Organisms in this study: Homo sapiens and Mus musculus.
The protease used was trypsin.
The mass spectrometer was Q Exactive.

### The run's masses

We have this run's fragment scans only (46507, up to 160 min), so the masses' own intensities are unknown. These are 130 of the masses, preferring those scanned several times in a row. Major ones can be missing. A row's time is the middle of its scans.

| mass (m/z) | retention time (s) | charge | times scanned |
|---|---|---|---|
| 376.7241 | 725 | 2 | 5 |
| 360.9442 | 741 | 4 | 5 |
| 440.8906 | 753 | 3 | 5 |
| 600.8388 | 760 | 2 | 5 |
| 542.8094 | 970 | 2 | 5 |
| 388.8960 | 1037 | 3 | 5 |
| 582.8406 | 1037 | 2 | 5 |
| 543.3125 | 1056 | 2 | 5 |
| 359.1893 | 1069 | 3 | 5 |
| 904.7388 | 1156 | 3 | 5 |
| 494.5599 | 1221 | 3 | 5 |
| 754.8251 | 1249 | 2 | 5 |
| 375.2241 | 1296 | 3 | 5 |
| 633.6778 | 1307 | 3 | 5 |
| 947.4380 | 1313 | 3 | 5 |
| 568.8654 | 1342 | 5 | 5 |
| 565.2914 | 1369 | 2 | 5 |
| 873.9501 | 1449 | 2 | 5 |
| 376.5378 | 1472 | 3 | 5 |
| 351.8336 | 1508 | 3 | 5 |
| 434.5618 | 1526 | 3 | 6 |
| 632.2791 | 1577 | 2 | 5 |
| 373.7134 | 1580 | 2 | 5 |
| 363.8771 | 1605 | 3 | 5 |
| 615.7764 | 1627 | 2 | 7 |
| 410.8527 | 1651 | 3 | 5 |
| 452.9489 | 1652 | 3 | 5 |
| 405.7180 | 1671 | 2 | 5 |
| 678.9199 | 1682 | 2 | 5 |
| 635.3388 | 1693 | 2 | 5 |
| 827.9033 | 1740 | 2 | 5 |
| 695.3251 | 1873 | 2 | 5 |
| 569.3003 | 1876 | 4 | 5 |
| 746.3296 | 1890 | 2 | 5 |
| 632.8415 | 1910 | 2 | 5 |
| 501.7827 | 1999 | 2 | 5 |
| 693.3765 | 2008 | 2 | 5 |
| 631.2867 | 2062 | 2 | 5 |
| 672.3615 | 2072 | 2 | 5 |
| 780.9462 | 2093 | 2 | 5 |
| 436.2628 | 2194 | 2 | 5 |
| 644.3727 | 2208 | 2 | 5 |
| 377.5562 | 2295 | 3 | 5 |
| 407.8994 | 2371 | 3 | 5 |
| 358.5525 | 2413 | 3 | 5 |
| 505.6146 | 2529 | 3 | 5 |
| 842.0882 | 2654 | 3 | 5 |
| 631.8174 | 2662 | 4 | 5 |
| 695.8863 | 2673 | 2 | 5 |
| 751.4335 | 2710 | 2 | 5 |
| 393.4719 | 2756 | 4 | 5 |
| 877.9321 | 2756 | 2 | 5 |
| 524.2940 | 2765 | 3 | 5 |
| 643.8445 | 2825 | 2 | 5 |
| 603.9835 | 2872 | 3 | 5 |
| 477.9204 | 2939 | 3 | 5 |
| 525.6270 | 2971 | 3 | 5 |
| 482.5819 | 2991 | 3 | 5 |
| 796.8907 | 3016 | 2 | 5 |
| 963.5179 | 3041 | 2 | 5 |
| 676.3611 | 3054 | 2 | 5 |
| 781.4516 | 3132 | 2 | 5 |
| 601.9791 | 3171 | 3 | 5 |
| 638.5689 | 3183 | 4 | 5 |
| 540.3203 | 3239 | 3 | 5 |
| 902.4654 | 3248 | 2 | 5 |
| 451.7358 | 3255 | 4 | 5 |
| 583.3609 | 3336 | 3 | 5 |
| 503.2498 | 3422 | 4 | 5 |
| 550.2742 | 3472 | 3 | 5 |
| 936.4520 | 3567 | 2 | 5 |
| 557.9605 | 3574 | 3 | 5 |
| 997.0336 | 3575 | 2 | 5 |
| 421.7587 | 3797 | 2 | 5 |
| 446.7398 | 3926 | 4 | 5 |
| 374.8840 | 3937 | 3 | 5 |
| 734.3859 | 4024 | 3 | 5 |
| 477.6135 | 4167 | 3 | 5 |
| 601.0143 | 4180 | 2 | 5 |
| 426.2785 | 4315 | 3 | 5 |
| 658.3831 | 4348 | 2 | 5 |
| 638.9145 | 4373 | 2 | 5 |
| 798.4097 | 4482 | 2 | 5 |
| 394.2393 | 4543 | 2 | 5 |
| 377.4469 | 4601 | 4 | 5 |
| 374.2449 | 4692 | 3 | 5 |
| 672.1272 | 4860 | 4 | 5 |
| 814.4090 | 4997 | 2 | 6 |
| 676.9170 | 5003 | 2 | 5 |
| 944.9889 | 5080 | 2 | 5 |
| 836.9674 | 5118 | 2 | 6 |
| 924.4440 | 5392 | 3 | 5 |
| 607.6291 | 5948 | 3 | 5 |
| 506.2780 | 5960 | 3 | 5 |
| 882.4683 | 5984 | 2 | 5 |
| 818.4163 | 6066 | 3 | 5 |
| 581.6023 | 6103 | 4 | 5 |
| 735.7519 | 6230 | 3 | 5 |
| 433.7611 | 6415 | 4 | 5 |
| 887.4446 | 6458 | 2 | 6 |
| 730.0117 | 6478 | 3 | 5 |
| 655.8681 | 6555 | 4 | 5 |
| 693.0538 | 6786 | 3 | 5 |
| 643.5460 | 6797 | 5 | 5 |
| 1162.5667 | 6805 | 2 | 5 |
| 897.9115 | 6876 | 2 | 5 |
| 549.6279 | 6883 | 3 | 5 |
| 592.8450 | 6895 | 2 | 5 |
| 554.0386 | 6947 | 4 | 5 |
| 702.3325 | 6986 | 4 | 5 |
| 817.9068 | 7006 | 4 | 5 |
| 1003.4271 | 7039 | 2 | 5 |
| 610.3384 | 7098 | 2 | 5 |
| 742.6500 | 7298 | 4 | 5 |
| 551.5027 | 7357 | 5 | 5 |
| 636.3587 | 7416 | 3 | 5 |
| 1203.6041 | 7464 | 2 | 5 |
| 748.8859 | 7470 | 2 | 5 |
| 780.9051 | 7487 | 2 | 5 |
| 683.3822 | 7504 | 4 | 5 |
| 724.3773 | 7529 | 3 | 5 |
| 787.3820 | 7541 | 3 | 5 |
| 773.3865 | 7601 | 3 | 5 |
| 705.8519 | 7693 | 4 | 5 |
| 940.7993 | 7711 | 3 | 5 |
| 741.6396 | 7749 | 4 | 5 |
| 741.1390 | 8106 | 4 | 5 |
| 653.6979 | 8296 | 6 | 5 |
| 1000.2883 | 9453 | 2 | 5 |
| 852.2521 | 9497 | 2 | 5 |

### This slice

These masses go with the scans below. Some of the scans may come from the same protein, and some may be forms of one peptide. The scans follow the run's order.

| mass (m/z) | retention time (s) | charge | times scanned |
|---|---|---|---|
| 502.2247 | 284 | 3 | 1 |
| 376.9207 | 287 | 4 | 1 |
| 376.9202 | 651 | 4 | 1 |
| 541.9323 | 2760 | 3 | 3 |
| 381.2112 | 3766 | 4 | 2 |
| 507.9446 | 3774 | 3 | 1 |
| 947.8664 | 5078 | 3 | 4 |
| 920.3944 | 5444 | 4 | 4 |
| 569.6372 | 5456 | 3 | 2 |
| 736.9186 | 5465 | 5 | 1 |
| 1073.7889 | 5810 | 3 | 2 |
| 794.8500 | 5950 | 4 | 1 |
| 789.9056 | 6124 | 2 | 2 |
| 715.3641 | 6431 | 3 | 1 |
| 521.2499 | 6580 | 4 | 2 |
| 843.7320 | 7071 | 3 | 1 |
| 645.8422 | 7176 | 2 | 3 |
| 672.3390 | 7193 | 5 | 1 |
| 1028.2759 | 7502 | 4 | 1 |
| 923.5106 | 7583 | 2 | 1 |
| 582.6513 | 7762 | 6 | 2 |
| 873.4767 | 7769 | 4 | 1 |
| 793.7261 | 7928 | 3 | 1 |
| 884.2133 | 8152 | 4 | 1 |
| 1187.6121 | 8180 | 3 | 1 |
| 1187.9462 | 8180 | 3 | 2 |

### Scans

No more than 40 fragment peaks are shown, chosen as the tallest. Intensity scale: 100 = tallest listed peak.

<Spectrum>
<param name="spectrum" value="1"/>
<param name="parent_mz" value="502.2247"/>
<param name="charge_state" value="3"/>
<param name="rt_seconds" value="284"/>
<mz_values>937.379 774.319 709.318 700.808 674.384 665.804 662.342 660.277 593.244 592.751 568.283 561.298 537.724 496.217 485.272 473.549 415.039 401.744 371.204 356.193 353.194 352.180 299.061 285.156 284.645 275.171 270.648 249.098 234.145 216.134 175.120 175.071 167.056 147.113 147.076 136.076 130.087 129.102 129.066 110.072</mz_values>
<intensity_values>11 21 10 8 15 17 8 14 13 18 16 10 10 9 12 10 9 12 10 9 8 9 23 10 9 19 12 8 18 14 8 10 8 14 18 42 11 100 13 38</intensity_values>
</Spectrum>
Interpreted peaks: y1 = 147.113, y2 = 234.145, y3 = 371.204, y5 = 660.277, y6 = 774.319, y7 = 937.379, y8^2+ = 537.724, y10^2+ = 665.804, y11^2+ = 709.318, b2 = 175.071, b5 = 568.283, b5^2+ = 284.645, y1-18 = 129.102, y1-17 = 130.087, y2-18 = 216.134, y3-18 = 353.194, y9-18^2+ = 592.751, y9-17^2+ = 593.244, y11-17^2+ = 700.808, b3-18 = 285.156, a2 = 147.076, a3 = 275.171, prec-18^3+ = 496.217, immonium H = 110.072, immonium Y = 136.076
Peptide: SSKQHYNC(cam)EHSK
ID confidence: very strong, 99%
Protein: Serpin H1 (SERPINH1, P50454)

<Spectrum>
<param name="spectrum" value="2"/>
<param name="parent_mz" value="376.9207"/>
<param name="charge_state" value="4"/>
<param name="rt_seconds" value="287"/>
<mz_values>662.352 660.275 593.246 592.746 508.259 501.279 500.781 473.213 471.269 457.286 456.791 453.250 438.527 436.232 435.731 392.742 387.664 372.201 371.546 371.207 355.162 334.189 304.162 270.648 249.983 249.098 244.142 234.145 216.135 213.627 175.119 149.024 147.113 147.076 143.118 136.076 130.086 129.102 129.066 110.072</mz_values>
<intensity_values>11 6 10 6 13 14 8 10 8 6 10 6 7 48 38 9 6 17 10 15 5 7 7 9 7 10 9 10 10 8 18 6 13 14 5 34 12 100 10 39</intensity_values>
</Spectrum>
The same neutral mass as scan 1, in a different charge state and at about the same time. The peaks in common include scan 1's y1, y2, y3 and y5.
Interpreted peaks: y1 = 147.113, y2 = 234.145, y3 = 371.207, y5 = 660.275, y6^2+ = 387.664, y11^3+ = 473.213, y11^4+ = 355.162, y1-18 = 129.102, y1-17 = 130.086, y2-18 = 216.135, y9-18^2+ = 592.746, y9-17^2+ = 593.246, a2 = 147.076, immonium H = 110.072, immonium Y = 136.076
Peptide: SSKQHYNC(cam)EHSK
ID confidence: very strong, 99%
Protein: Serpin H1 (SERPINH1, P50454)

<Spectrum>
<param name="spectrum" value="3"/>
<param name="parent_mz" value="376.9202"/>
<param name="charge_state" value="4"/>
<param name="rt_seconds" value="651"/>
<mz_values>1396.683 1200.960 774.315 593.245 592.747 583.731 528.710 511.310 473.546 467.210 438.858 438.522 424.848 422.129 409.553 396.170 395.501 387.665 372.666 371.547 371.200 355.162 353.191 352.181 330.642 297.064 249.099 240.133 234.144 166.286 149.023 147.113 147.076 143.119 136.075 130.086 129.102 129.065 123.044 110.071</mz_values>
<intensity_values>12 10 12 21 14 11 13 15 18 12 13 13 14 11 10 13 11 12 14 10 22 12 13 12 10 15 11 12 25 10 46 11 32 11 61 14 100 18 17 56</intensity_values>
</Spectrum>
The same neutral mass as scan 1, at another charge, but 6 min later. Recurring here: that scan's y1, y2, y3 and y6.
Interpreted peaks: y1 = 147.113, y2 = 234.144, y3 = 371.200, y5^2+ = 330.642, y6 = 774.315, y6^2+ = 387.665, y11^4+ = 355.162, y1-18 = 129.102, y1-17 = 130.086, y3-18 = 353.191, y8-18^2+ = 528.710, y9-18^2+ = 592.747, y9-17^2+ = 593.245, a2 = 147.076, prec-17^4+ = 372.666, immonium H = 110.071, immonium Y = 136.075
Peptide: SSKQHYNC(cam)EHSK
ID confidence: strong, 90%
Protein: Serpin H1 (SERPINH1, P50454)

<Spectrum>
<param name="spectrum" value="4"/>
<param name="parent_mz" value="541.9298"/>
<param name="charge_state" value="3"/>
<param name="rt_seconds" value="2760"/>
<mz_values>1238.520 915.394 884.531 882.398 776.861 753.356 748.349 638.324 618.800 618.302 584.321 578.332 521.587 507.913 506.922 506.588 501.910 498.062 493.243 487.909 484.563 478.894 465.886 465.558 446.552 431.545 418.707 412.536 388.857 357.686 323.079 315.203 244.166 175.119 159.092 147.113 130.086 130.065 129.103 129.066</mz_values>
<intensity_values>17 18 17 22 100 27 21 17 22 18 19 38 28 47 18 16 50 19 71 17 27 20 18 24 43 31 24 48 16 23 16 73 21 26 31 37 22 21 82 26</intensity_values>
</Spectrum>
Interpreted peaks: y1 = 147.113, y2 = 244.166, y3 = 315.203, y15^2+ = 748.349, b7 = 753.356, y1-18 = 129.103, y1-17 = 130.086, y6-18 = 638.324, b8-18^2+ = 418.707
Peptide: QQPDARGTGGEPDAPK
ID confidence: strong, 90%
Protein: Zinc finger and BTB domain containing 40 (Zbtb40, Q6PCS8, Mus musculus)

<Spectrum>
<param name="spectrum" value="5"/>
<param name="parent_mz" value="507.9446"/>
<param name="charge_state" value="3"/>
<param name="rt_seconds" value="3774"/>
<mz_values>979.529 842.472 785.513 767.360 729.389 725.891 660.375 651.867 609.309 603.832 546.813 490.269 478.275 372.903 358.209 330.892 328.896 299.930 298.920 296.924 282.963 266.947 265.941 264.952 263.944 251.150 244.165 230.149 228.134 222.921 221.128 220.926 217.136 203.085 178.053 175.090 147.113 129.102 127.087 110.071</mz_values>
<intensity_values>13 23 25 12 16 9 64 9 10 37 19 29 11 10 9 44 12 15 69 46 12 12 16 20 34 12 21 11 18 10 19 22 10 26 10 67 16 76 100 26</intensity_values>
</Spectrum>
Interpreted peaks: y1 = 147.113, y2 = 244.165, y3 = 358.209, y6 = 729.389, y7 = 842.472, y8 = 979.529, y8^2+ = 490.269, y9^2+ = 546.813, y10^2+ = 603.832, y11^2+ = 660.375, y12^2+ = 725.891, b2 = 203.085, y1-18 = 129.102, y11-17^2+ = 651.867, a2 = 175.090, int(INLH) = 478.275, immonium H = 110.071
Peptide: AMINLHIQKDNPK
ID confidence: very strong, 99%
Protein: CDGSH iron-sulfur domain-containing protein 1 (CISD1, Q9NZ45)

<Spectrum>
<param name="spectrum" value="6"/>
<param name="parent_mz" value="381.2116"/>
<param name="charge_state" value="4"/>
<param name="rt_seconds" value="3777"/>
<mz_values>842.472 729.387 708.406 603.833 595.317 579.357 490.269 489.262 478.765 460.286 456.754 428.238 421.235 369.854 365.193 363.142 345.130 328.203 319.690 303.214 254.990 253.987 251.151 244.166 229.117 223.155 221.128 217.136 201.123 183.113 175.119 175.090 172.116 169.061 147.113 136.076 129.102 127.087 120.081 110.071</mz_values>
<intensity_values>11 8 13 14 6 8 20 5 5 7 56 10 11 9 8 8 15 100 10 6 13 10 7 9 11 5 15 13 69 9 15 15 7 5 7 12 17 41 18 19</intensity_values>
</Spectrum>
The same neutral mass as scan 5, at another charge and at about the same time. The peaks in common include that scan's y1, y2, y6, y7, y8^2+ and y10^2+.
Interpreted peaks: y1 = 147.113, y2 = 244.166, y6 = 729.387, y6^2+ = 365.193, y7 = 842.472, y8^2+ = 490.269, y10^2+ = 603.833, y1-18 = 129.102, y10-17^2+ = 595.317, a2 = 175.090, immonium H = 110.071
Peptide: AMINLHIQKDNPK
ID confidence: very strong, 99%
Protein: CDGSH iron-sulfur domain-containing protein 1 (CISD1, Q9NZ45)

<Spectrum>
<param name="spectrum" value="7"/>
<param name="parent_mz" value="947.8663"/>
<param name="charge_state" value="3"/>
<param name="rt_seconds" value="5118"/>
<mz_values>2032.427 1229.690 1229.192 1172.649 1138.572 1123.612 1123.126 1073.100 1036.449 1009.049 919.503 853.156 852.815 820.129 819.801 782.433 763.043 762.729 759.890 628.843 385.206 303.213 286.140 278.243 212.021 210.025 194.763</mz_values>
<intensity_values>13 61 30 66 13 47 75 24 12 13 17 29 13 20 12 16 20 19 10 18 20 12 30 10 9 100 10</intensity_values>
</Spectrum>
Interpreted peaks: nothing assigned
Peptide: unassigned

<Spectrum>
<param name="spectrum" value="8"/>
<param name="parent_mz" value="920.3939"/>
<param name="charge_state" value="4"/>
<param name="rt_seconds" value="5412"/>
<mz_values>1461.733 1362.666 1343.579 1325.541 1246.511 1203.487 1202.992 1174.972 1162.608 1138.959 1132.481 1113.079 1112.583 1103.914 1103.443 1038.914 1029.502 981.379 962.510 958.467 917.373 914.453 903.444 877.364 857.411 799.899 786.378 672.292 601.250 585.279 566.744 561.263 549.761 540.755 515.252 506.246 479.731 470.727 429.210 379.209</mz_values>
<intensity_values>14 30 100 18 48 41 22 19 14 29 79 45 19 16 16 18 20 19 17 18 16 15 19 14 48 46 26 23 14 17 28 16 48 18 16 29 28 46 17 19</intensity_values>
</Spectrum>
Interpreted peaks: y4 = 601.250, y6 = 877.364, y9 = 1132.481, y9^2+ = 566.744, y10 = 1246.511, y11 = 1343.579, y11^2+ = 672.292, y15^2+ = 917.373, y18^2+ = 1038.914, y19^2+ = 1103.443, y20^2+ = 1138.959, y22^2+ = 1202.992, y25^2+ = 1325.541, b5 = 561.263, b8 = 786.378, b9 = 857.411, b9^2+ = 429.210, b10 = 958.467, b10^2+ = 479.731, b11 = 1029.502, b11^2+ = 515.252, b10-18^2+ = 470.727, b11-18^2+ = 506.246, b12-18^2+ = 549.761, b13-18^2+ = 585.279, y22^2+ isotope = 1203.487
Peptide: SSERTPGAATASASGAAEDGAC(cam)GC(cam)LPNPGTFEEC(cam)HR
ID confidence: strong, 90%
Protein: Mitochondrial import receptor subunit TOM40 homolog (TOMM40, O96008)

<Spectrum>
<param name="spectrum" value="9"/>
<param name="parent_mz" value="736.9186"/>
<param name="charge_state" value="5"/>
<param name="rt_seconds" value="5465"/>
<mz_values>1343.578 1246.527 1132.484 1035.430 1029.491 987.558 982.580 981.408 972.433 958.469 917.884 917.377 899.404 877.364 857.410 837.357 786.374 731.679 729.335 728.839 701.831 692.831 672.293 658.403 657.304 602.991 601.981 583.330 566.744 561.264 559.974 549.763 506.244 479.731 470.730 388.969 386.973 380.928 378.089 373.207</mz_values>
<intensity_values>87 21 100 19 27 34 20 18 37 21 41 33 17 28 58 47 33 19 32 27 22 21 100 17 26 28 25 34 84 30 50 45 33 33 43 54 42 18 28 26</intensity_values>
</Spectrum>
Interpreted peaks: y6 = 877.364, y8 = 1035.430, y9 = 1132.484, y9^2+ = 566.744, y10 = 1246.527, y11 = 1343.578, y11^2+ = 672.293, y12^2+ = 728.839, y14^2+ = 837.357, y15^2+ = 917.377, y17^2+ = 981.408, b5 = 561.264, b8 = 786.374, b9 = 857.410, b10^2+ = 479.731, b11 = 1029.491, b16^2+ = 701.831, b10-18^2+ = 470.730, b11-18^2+ = 506.244, b12-18^2+ = 549.763, b15-18^2+ = 657.304, b16-18^2+ = 692.831, int(C(cam)GC(cam)) = 378.089, y12^2+ isotope = 729.335, y15^2+ isotope = 917.884
Peptide: SSERTPGAATASASGAAEDGAC(cam)GC(cam)LPNPGTFEEC(cam)HR with an M+2 precursor
ID confidence: strong, 90%
Protein: Mitochondrial import receptor subunit TOM40 homolog (TOMM40, O96008)

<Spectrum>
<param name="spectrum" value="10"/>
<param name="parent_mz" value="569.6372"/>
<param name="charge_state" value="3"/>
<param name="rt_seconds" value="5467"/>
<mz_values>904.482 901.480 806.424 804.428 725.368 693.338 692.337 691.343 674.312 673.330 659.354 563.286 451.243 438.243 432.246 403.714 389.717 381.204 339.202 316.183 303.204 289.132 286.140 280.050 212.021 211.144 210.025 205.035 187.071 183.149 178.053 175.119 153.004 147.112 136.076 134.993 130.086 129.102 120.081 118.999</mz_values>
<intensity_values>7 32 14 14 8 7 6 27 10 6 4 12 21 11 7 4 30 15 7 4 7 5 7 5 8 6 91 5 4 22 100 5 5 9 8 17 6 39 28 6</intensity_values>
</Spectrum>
Interpreted peaks: y1 = 147.112, y3 = 303.204, y4 = 432.246, y5 = 563.286, y6 = 691.343, y7 = 804.428, y8 = 901.480, y8^2+ = 451.243, b2 = 289.132, b5 = 659.354, b6 = 806.424, b6^2+ = 403.714, y1-18 = 129.102, y1-17 = 130.086, y6-18 = 673.330, y6-17 = 674.312, int(EGV) = 286.140, int(PIQ) = 339.202, immonium F = 120.081
Peptide: KC(cam)KELFPIQMEGVK
ID confidence: very strong, 99%
Protein: Mitochondrial import receptor subunit TOM40 homolog (TOMM40, O96008)

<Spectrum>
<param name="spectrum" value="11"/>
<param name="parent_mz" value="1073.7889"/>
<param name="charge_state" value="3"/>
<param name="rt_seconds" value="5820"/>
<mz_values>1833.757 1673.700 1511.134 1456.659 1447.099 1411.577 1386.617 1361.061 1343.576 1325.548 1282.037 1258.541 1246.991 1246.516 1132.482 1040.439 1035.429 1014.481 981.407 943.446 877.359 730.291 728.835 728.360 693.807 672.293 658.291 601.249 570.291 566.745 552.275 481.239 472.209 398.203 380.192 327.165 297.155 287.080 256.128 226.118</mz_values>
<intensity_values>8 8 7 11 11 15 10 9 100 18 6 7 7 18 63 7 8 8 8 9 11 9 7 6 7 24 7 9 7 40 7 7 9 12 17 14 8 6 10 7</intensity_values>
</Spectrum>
Compared with scan 8, the neutral mass is about 459.20 Da lighter. Recurring here: that scan's y4, y6, y9, y9^2+, y10, y11, y11^2+ and y25^2+. Shifted by that mass: scan 8's b9 to 398.203 (b5 here), b11 to 570.291 (b7 here).
Interpreted peaks: y3 = 472.209, y4 = 601.249, y5 = 730.291, y6 = 877.359, y8 = 1035.429, y9 = 1132.482, y9^2+ = 566.745, y10 = 1246.516, y11 = 1343.576, y11^2+ = 672.293, y12 = 1456.659, y12^2+ = 728.835, y14 = 1673.700, y15 = 1833.757, y17^2+ = 981.407, y24^2+ = 1282.037, y25^2+ = 1325.548, y26^2+ = 1361.061, y27^2+ = 1411.577, y28^2+ = 1447.099, y30^2+ = 1511.134, b3 = 256.128, b4 = 327.165, b5 = 398.203, b7 = 570.291, b9 = 728.360, b12 = 943.446, b13 = 1014.481, b15 = 1258.541, b17 = 1386.617, b5-18 = 380.192, b6-18 = 481.239, b7-18 = 552.275, int(PGA) = 226.118, int(PGAA) = 297.155
Peptide: TPGAATASASGAAEDGAC(cam)GC(cam)LPNPGTFEEC(cam)HR
ID confidence: very strong, 99%
Protein: Mitochondrial import receptor subunit TOM40 homolog (TOMM40, O96008)

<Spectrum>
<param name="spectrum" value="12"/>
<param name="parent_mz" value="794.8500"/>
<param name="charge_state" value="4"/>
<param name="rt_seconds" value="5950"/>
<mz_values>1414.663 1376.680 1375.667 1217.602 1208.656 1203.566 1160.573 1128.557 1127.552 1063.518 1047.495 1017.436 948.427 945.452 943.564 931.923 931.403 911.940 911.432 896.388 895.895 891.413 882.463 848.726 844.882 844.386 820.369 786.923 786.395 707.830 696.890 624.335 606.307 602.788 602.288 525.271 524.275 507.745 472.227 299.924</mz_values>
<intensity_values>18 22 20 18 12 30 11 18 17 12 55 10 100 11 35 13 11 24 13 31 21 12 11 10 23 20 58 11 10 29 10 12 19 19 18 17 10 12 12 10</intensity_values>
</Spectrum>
Interpreted peaks: y7 = 948.427, y10 = 1203.566, y10^2+ = 602.288, y12 = 1414.663, y12^2+ = 707.830, y12^3+ = 472.227, y15^2+ = 844.386, y16^2+ = 895.895, y17^2+ = 931.403, y19^2+ = 1017.436, y4-18 = 525.271, y10^2+ isotope = 602.788, y15^2+ isotope = 844.882, y16^2+ isotope = 896.388
Peptide: TPGAATASASGAAEDGACGCLPNPGTFEECHRK
ID confidence: weak, 60%
Protein: Mitochondrial import receptor subunit TOM40 homolog (TOMM40, O96008), if the peptide is right

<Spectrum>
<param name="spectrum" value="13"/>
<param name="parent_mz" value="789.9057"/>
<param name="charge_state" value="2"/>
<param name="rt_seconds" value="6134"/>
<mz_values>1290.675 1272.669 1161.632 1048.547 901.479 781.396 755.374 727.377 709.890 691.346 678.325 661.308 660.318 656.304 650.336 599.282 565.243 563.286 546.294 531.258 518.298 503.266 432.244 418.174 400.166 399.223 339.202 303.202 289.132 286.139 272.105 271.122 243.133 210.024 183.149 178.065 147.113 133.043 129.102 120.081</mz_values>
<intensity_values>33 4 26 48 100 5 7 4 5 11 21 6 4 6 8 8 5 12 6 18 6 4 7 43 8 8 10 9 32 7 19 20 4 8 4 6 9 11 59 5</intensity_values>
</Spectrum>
Against scan 10, the neutral mass is about 128.09 Da lighter. Shared peaks include scan 10's y1, y3, y4, y5, y6 and y8. Moved by the same mass: scan 10's b5 to 531.258 (b4 here), b6 to 678.325 (b5 here).
Interpreted peaks: y1 = 147.113, y3 = 303.202, y4 = 432.244, y5 = 563.286, y6 = 691.346, y8 = 901.479, y9 = 1048.547, y10 = 1161.632, y11 = 1290.675, y12^2+ = 709.890, b2 = 289.132, b3 = 418.174, b4 = 531.258, b5 = 678.325, y1-18 = 129.102, y11-18 = 1272.669, b2-18 = 271.122, b2-17 = 272.105, b3-18 = 400.166, b5-18 = 660.318, a1 = 133.043, a4 = 503.266, a5 = 650.336, prec-17^2+ = 781.396, int(EL) = 243.133, int(EGV) = 286.139, int(PIQ) = 339.202, int(KELF) = 518.298, int(PIQME) = 599.282, int(PIQMEG) = 656.304, immonium F = 120.081
Peptide: C(cam)KELFPIQMEGVK
ID confidence: very strong, 99%
Protein: Mitochondrial import receptor subunit TOM40 homolog (TOMM40, O96008)

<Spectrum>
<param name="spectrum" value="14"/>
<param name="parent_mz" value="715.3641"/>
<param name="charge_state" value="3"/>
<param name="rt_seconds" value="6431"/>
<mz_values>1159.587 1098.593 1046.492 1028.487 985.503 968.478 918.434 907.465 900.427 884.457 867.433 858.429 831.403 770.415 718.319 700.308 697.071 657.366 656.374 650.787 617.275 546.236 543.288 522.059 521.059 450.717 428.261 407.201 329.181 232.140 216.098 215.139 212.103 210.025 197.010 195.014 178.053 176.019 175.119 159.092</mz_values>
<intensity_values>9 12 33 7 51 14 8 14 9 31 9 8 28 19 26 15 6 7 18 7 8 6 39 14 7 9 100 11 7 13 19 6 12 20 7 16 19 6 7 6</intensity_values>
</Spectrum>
Interpreted peaks: y1 = 175.119, y2 = 232.140, y4 = 428.261, y5 = 543.288, y6 = 656.374, y7 = 770.415, y8 = 884.457, y9 = 985.503, y10 = 1098.593, b5 = 546.236, b6 = 617.275, b7 = 718.319, b8 = 831.403, b9 = 918.434, b10 = 1046.492, b11 = 1159.587, y8-17 = 867.433, y9-17 = 968.478, b7-18 = 700.308, b8-18^2+ = 407.201, b9-18 = 900.427, b9-18^2+ = 450.717, b10-18 = 1028.487, int(TL) = 215.139, int(SQ) = 216.098, int(LSQ) = 329.181
Peptide: KAC(cam)ADATLSQITNNIDPVGR
ID confidence: very strong, 99%
Protein: Guanine nucleotide-binding protein G(I)/G(S)/G(T) subunit beta-1 (GNB1, P62873)

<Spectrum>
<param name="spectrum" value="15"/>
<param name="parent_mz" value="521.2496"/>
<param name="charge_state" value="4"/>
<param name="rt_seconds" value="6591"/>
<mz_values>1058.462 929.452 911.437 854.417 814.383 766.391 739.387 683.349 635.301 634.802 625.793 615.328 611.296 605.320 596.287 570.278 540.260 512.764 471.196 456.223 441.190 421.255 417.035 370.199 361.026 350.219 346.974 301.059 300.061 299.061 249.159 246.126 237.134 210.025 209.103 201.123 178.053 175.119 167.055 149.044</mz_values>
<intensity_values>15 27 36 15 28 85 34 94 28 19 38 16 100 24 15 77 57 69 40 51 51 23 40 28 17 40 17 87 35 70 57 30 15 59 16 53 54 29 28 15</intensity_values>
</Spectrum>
Interpreted peaks: y1 = 175.119, y3 = 441.190, y4 = 540.260, y5 = 611.296, y6 = 739.387, y6^2+ = 370.199, y7 = 854.417, y8 = 911.437, y8^2+ = 456.223, y9^2+ = 512.764, y10^2+ = 570.278, y11^2+ = 634.802, b3 = 350.219, b4 = 421.255, b6 = 683.349, b7 = 814.383, b9 = 1058.462, y11-18^2+ = 625.793, int(HA) = 209.103, int(VH) = 237.134, int(HAFD) = 471.196, y11^2+ isotope = 635.301
Peptide: IVHAFDMEDLGDKAVYCR
ID confidence: very strong, 99%
Protein: CDGSH iron-sulfur domain-containing protein 1 (CISD1, Q9NZ45)

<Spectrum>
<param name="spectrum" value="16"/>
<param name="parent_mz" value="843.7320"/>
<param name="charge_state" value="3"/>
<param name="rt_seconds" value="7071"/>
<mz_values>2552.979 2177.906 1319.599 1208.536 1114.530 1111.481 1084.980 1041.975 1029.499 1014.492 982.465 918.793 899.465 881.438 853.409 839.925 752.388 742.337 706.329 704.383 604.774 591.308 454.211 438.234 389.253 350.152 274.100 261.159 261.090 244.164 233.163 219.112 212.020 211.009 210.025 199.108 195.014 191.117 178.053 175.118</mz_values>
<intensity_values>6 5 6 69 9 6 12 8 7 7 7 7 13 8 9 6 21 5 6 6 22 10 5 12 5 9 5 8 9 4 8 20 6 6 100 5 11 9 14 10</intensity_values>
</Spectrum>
Interpreted peaks: y1 = 175.118, y7^2+ = 454.211, y9 = 1208.536, y9^2+ = 604.774, y14^2+ = 839.925, y19^2+ = 1084.980, b2 = 261.159, a2 = 233.163, int(DAS) = 274.100
Peptide: LFVSGAC(cam)DASAKLWDVREGMC(cam)R with an M+1 precursor
ID confidence: strong, 85%
Protein: Guanine nucleotide-binding protein G(I)/G(S)/G(T) subunit beta-1 (GNB1, P62873)

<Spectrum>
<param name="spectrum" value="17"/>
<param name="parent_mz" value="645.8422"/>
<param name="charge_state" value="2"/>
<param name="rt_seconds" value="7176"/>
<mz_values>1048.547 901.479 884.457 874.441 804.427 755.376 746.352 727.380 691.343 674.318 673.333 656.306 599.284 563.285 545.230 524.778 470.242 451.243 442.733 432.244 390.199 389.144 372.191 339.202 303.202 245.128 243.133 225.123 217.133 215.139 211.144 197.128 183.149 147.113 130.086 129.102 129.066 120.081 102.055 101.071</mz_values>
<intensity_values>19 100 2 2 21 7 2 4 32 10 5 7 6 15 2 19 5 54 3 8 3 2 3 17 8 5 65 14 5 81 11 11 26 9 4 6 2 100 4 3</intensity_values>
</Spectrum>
Relative to scan 13, this peptide measures about 288.13 Da lighter. The peaks in common include that scan's y1, y3, y4, y5, y6, y8 and y9. Shifted by that mass: scan 13's b4 to 243.133 (b2 here), b5 to 390.199 (b3 here).
Interpreted peaks: y1 = 147.113, y3 = 303.202, y4 = 432.244, y5 = 563.285, y6 = 691.343, y7 = 804.427, y8 = 901.479, y8^2+ = 451.243, y9 = 1048.547, y9^2+ = 524.778, b2 = 243.133, b3 = 390.199, y1-18 = 129.102, y1-17 = 130.086, y6-18 = 673.333, y6-17 = 674.318, y8-17 = 884.457, y8-17^2+ = 442.733, b2-18 = 225.123, b3-18 = 372.191, a1 = 102.055, a2 = 215.139, int(PI-28) = 183.149, int(PI) = 211.144, int(FP-28) = 217.133, int(FP) = 245.128, int(PIQ) = 339.202, int(PIQM) = 470.242, int(PIQME) = 599.284, int(PIQMEG) = 656.306, immonium Q = 101.071, immonium F = 120.081
Peptide: ELFPIQMEGVK
ID confidence: very strong, 99%
Protein: Mitochondrial import receptor subunit TOM40 homolog (TOMM40, O96008)

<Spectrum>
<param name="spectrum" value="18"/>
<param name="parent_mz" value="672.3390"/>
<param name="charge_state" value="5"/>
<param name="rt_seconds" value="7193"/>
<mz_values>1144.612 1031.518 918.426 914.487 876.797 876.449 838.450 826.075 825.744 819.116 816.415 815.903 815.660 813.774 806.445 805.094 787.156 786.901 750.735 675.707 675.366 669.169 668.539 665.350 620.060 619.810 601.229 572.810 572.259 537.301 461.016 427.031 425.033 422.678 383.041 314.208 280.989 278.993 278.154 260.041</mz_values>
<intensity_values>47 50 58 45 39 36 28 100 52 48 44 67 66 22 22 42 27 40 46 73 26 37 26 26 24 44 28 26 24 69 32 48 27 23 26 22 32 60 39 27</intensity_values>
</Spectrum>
Interpreted peaks: nothing assigned
Peptide: no peptide assigned

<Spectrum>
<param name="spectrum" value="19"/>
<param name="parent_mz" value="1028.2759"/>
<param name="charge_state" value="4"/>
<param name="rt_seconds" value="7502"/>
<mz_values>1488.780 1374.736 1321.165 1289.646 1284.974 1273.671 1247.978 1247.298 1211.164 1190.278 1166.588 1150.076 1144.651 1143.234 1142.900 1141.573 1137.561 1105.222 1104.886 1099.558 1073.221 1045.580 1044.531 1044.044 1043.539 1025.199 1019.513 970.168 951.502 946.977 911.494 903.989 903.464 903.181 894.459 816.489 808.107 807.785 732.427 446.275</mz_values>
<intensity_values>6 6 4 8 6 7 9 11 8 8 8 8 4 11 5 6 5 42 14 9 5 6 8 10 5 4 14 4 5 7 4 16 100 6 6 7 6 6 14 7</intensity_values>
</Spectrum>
Interpreted peaks: nothing assigned
Peptide: no reliable match
A peptide near this m/z would explain some peaks: YSPGYNTEVGDKWIWLK [z=2] - y3 = 446.275, y8 = 1045.580, y9 = 1144.651, y11 = 1374.736, y12 = 1488.780

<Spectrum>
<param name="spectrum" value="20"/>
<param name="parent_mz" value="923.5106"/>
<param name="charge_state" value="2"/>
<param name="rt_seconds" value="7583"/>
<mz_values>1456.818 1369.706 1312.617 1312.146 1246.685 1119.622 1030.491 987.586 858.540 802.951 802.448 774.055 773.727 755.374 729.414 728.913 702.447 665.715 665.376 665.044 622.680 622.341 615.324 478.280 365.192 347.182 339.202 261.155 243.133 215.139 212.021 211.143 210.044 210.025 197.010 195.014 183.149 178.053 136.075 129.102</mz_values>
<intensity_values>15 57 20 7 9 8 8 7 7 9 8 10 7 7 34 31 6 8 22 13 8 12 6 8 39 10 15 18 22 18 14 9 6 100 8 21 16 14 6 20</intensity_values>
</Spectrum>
Relative to scan 17, this peptide measures about 555.34 Da heavier. Recurring here: scan 17's b2. Moved by the same mass: that scan's y1 to 702.447 (y6 here), y3 to 858.540 (y8 here), y4 to 987.586 (y9 here), y6 to 1246.685 (y11 here), y8 to 1456.818 (y13 here).
Interpreted peaks: y2 = 261.155, y6 = 702.447, y8 = 858.540, y9 = 987.586, y11 = 1246.685, y13 = 1456.818, y13^2+ = 728.913, y14^2+ = 802.448, b2 = 243.133, y1-18 = 129.102, y11-17^2+ = 615.324, a2 = 215.139, int(PIQ) = 339.202, y13^2+ isotope = 729.414, y14^2+ isotope = 802.951
Peptide: ELFPIQMEGVKLTVNK
ID confidence: strong, 90%
Protein: Mitochondrial import receptor subunit TOM40 homolog (TOMM40, O96008)

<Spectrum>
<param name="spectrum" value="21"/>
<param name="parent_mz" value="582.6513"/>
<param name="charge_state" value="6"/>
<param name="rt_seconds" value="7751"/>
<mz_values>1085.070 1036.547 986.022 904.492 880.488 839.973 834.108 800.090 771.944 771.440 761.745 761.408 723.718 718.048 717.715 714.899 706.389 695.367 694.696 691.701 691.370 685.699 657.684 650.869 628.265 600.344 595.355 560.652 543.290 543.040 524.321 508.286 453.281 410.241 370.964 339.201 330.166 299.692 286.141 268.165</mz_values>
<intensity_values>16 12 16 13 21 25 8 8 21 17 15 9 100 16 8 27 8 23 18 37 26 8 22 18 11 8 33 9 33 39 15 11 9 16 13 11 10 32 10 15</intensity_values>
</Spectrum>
Interpreted peaks: y5^2+ = 299.692, y9^2+ = 508.286, y11^2+ = 600.344, y12^2+ = 650.869, y13^2+ = 714.899, y14^2+ = 771.440, y15^2+ = 839.973, y16^2+ = 904.492, y17^2+ = 986.022, y17^3+ = 657.684, y18^2+ = 1036.547, y18^3+ = 691.370, y19^2+ = 1085.070, y19^3+ = 723.718, y20^3+ = 761.408, b5 = 453.281, b6 = 524.321, b7 = 595.355, b10 = 880.488, y13-17^2+ = 706.389, int(PAV) = 268.165, int(LGD) = 286.141, int(DLT) = 330.166, int(PAVA) = 339.201, int(PAVAA) = 410.241, y18^3+ isotope = 691.701, y20^3+ isotope = 761.745, y14^2+ isotope = 771.944
Peptide: GKPAVAALGDLTDLPTYEHIQTALSSKDGRLPR
ID confidence: very strong, 99%
Protein: Mitochondrial-processing peptidase subunit alpha (PMPCA, Q10713)

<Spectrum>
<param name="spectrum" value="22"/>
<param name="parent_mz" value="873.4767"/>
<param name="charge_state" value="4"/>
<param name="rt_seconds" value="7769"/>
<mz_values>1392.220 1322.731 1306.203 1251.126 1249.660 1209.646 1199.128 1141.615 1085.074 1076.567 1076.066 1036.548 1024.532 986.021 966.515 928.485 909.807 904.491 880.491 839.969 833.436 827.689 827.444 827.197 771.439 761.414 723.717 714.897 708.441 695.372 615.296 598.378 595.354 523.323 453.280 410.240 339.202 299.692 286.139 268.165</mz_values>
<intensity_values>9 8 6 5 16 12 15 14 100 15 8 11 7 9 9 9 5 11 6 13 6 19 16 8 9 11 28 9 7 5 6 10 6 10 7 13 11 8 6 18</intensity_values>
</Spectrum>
Same neutral mass as scan 21, in a different charge state and at about the same time. Recurring here: that scan's y14^2+, y15^2+, y16^2+, y17^2+, y18^2+, y19^2+, y19^3+ and y20^3+.
Interpreted peaks: y5 = 598.378, y5^2+ = 299.692, y13^2+ = 714.897, y14^2+ = 771.439, y15^2+ = 839.969, y16^2+ = 904.491, y17^2+ = 986.021, y18^2+ = 1036.548, y19^2+ = 1085.074, y19^3+ = 723.717, y20^2+ = 1141.615, y20^3+ = 761.414, y21^2+ = 1199.128, y22^2+ = 1249.660, y22^3+ = 833.436, y23^2+ = 1306.203, y25^2+ = 1392.220, y25^3+ = 928.485, y31^4+ = 827.197, b5 = 453.280, b7 = 595.354, b8 = 708.441, b10 = 880.491, b13 = 1209.646, b14 = 1322.731, y19-18^2+ = 1076.066, y19-17^2+ = 1076.567, int(PAV) = 268.165, int(LGD) = 286.139, int(PAVA) = 339.202, int(PAVAA) = 410.240, int(PAVAAL) = 523.323, y31^4+ isotope = 827.444, y31^4+ 2nd isotope = 827.689
Peptide: GKPAVAALGDLTDLPTYEHIQTALSSKDGRLPR
ID confidence: strong, 90%
Protein: Mitochondrial-processing peptidase subunit alpha (PMPCA, Q10713)

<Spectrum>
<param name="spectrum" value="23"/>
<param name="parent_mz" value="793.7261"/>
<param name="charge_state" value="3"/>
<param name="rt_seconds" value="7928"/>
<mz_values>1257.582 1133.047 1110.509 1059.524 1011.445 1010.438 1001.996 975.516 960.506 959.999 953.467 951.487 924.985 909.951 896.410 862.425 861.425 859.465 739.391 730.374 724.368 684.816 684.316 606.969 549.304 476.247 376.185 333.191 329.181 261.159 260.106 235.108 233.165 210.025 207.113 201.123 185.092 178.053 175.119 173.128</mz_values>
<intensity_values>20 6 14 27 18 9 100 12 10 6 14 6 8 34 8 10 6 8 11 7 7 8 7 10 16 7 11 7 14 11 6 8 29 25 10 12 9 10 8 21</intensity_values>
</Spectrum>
Interpreted peaks: y1 = 175.119, y4 = 476.247, y6 = 724.368, y8 = 951.487, y13^2+ = 739.391, y15^2+ = 861.425, y16^2+ = 909.951, y17^2+ = 953.467, y18^2+ = 1001.996, y20^2+ = 1133.047, b2 = 261.159, b3 = 376.185, a2 = 233.165, int(PS) = 185.092
Peptide: IFDPSPEDIARADNIFTATER with an M+1 precursor
ID confidence: very strong, 99%
Protein: GTP-binding protein 8 (GTPBP8, Q8N3Z3)

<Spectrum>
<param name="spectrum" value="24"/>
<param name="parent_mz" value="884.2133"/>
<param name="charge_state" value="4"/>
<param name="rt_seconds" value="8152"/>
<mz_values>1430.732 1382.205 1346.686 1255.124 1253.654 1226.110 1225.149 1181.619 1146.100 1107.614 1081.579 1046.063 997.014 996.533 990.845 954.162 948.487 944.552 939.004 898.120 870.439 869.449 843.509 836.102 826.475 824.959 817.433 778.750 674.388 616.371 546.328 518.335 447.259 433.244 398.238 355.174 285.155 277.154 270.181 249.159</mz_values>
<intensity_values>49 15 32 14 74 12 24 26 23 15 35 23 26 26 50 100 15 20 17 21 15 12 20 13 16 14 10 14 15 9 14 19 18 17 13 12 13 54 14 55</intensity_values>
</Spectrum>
Interpreted peaks: y5 = 616.371, y8 = 843.509, y9 = 944.552, y10 = 1107.614, y15^2+ = 824.959, y17^2+ = 939.004, y18^2+ = 996.533, y19^2+ = 1046.063, y20^2+ = 1081.579, y21^2+ = 1146.100, y22^2+ = 1181.619, y23^2+ = 1225.149, y24^2+ = 1253.654, y24^3+ = 836.102, y25^2+ = 1346.686, y25^3+ = 898.120, y26^2+ = 1382.205, y27^2+ = 1430.732, y27^3+ = 954.162, b2 = 277.154, b4 = 447.259, b5 = 546.328, b6 = 674.388, y8-17 = 826.475, a2 = 249.159, a5 = 518.335, int(LGV) = 270.181, int(GVQ) = 285.155, int(PAW) = 355.174, int(LGVQ) = 398.238
Peptide: YLLGVQPAWGSAEAVDIDRSVAQYTGGIAKLER
ID confidence: very strong, 99%
Protein: Mitochondrial-processing peptidase subunit alpha (PMPCA, Q10713)

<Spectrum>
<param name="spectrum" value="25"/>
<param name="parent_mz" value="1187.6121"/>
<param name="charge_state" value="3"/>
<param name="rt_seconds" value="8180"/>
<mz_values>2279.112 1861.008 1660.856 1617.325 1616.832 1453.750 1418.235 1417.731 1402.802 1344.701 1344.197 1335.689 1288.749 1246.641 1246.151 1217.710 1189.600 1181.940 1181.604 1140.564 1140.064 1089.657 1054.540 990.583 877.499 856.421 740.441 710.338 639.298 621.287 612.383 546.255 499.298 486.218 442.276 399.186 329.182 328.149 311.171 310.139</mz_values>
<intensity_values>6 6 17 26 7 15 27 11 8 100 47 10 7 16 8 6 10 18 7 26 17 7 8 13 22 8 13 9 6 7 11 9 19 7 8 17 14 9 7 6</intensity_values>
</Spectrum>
Interpreted peaks: y4 = 442.276, y5 = 499.298, y6 = 612.383, y7 = 740.441, y8 = 877.499, y9 = 990.583, y10 = 1089.657, y11 = 1217.710, y12 = 1288.749, y13 = 1402.802, y18 = 1861.008, y22 = 2279.112, y22^2+ = 1140.064, y23^2+ = 1189.600, y24^2+ = 1246.151, y26^2+ = 1344.197, y27^2+ = 1417.731, y31^2+ = 1616.832, b3 = 329.182, y26-17^2+ = 1335.689, b3-18 = 311.171, b6-17 = 639.298, b7-17 = 710.338, b8-18 = 856.421, prec-18^3+ = 1181.604, prec-17^3+ = 1181.940, int(PTE-18) = 310.139, int(PTE) = 328.149, int(PTEA) = 399.186, int(PTEAF) = 546.255, y22^2+ isotope = 1140.564, y26^2+ isotope = 1344.701, y27^2+ isotope = 1418.235
Peptide: QLSPTEAFPVLVGDMDNSGSLNAQVIHQLGPGLR
ID confidence: very strong, 99%
Protein: Mitochondrial import receptor subunit TOM40 homolog (TOMM40, O96008)

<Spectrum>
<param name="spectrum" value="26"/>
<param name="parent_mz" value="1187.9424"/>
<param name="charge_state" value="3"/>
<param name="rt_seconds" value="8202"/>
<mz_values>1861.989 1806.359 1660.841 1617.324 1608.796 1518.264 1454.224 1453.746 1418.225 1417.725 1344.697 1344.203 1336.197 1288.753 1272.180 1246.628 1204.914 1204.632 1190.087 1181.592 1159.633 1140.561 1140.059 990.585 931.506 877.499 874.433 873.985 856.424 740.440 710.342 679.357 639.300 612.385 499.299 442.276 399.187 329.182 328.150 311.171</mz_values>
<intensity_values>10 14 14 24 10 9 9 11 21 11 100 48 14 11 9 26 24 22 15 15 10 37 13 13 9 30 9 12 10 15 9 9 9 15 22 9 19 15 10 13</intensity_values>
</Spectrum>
Compared with scan 25, the neutral mass is about 0.99 Da heavier. Shared peaks include that scan's b3, y4, y5, y6, y7, y8, y9 and y12. Shifted by that mass, divided by the ion's charge: that scan's y18 to 1861.989, y22^2+ to 1140.561, y23^2+ to 1190.087, y24^2+ to 1246.628, y26^2+ to 1344.697.
Interpreted peaks: y4 = 442.276, y5 = 499.299, y6 = 612.385, y7 = 740.440, y8 = 877.499, y9 = 990.585, y12 = 1288.753, y17^2+ = 873.985, y18 = 1861.989, y18^2+ = 931.506, y22^2+ = 1140.561, y23^2+ = 1190.087, y24^2+ = 1246.628, y26^2+ = 1344.697, y27^2+ = 1418.225, y28^2+ = 1453.746, y29^2+ = 1518.264, y31^2+ = 1617.324, y32^2+ = 1660.841, b3 = 329.182, b8 = 874.433, y23-17^2+ = 1181.592, y26-17^2+ = 1336.197, y31-17^2+ = 1608.796, b3-18 = 311.171, b6-17 = 639.300, b7-17 = 710.342, b8-18 = 856.424, int(PTE) = 328.150, int(PTEA) = 399.187
Peptide: QLSPTEAFPVLVGDMDN(deam)SGSLNAQVIHQLGPGLR
ID confidence: strong, 90%
Next best: QLSPTEAFPVLVGDMDNSGSLN(deam)AQVIHQLGPGLR [very weak, 5%]
Too few site-determining ions to place the modification firmly.
Protein: Mitochondrial import receptor subunit TOM40 homolog (TOMM40, O96008)

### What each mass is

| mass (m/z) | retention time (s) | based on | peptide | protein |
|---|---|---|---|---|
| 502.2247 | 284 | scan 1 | SSKQHYNC(cam)EHSK | SERPINH1 |
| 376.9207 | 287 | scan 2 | SSKQHYNC(cam)EHSK | SERPINH1 |
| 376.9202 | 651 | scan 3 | SSKQHYNC(cam)EHSK | SERPINH1 |
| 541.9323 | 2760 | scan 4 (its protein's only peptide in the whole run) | QQPDARGTGGEPDAPK | Zbtb40 (rests on one peptide) |
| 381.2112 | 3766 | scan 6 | AMINLHIQKDNPK | CISD1 |
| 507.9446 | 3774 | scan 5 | AMINLHIQKDNPK | CISD1 |
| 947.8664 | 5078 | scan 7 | no label | - |
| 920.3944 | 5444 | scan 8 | SSERTPGAATASASGAAEDGAC(cam)GC(cam)LPNPGTFEEC(cam)HR | TOMM40 |
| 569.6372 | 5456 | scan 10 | KC(cam)KELFPIQMEGVK | TOMM40 |
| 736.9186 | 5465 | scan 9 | SSERTPGAATASASGAAEDGAC(cam)GC(cam)LPNPGTFEEC(cam)HR with an M+2 precursor | TOMM40 |
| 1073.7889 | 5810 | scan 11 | TPGAATASASGAAEDGAC(cam)GC(cam)LPNPGTFEEC(cam)HR | TOMM40 |
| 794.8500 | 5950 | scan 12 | TPGAATASASGAAEDGACGCLPNPGTFEECHRK (uncertain) | TOMM40, if the peptide is right |
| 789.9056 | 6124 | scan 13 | C(cam)KELFPIQMEGVK | TOMM40 |
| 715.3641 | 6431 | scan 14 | KAC(cam)ADATLSQITNNIDPVGR | GNB1 |
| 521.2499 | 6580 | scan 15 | IVHAFDMEDLGDKAVYCR | CISD1 |
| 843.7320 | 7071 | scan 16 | LFVSGAC(cam)DASAKLWDVREGMC(cam)R with an M+1 precursor | GNB1 |
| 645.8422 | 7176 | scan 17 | ELFPIQMEGVK | TOMM40 |
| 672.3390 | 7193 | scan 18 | no label | - |
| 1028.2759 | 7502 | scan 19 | no label | - |
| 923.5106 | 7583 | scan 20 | ELFPIQMEGVKLTVNK | TOMM40 |
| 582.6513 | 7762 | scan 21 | GKPAVAALGDLTDLPTYEHIQTALSSKDGRLPR | PMPCA |
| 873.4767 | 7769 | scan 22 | GKPAVAALGDLTDLPTYEHIQTALSSKDGRLPR | PMPCA |
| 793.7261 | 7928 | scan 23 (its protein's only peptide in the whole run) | IFDPSPEDIARADNIFTATER with an M+1 precursor | GTPBP8 (rests on one peptide) |
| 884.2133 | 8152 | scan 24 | YLLGVQPAWGSAEAVDIDRSVAQYTGGIAKLER | PMPCA |
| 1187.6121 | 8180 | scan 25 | QLSPTEAFPVLVGDMDNSGSLNAQVIHQLGPGLR | TOMM40 |
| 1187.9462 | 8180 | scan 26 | QLSPTEAFPVLVGDMDN(deam)SGSLNAQVIHQLGPGLR (site uncertain) | TOMM40 |

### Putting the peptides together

- Scans 5, 6 and 15: 2 peptides of CDGSH iron-sulfur domain-containing protein 1 (CISD1, Q9NZ45). These scans cover residues 43-73 of its 108 residues.
- Scans 8, 9, 10, 11, 13, 17, 20, 25 and 26: 7 peptides of Mitochondrial import receptor subunit TOM40 homolog (TOMM40, O96008). These scans cover residues 53-107 and 140-173 of its 361 residues. Scan 12 may belong here too.
- Scans 14 and 16: 2 peptides of Guanine nucleotide-binding protein G(I)/G(S)/G(T) subunit beta-1 (GNB1, P62873). These scans cover residues 23-42 and 198-219 of its 340 residues.
- Scans 21, 22 and 24: 2 peptides of Mitochondrial-processing peptidase subunit alpha (PMPCA, Q10713). These scans cover residues 270-302 and 487-519 of its 525 residues.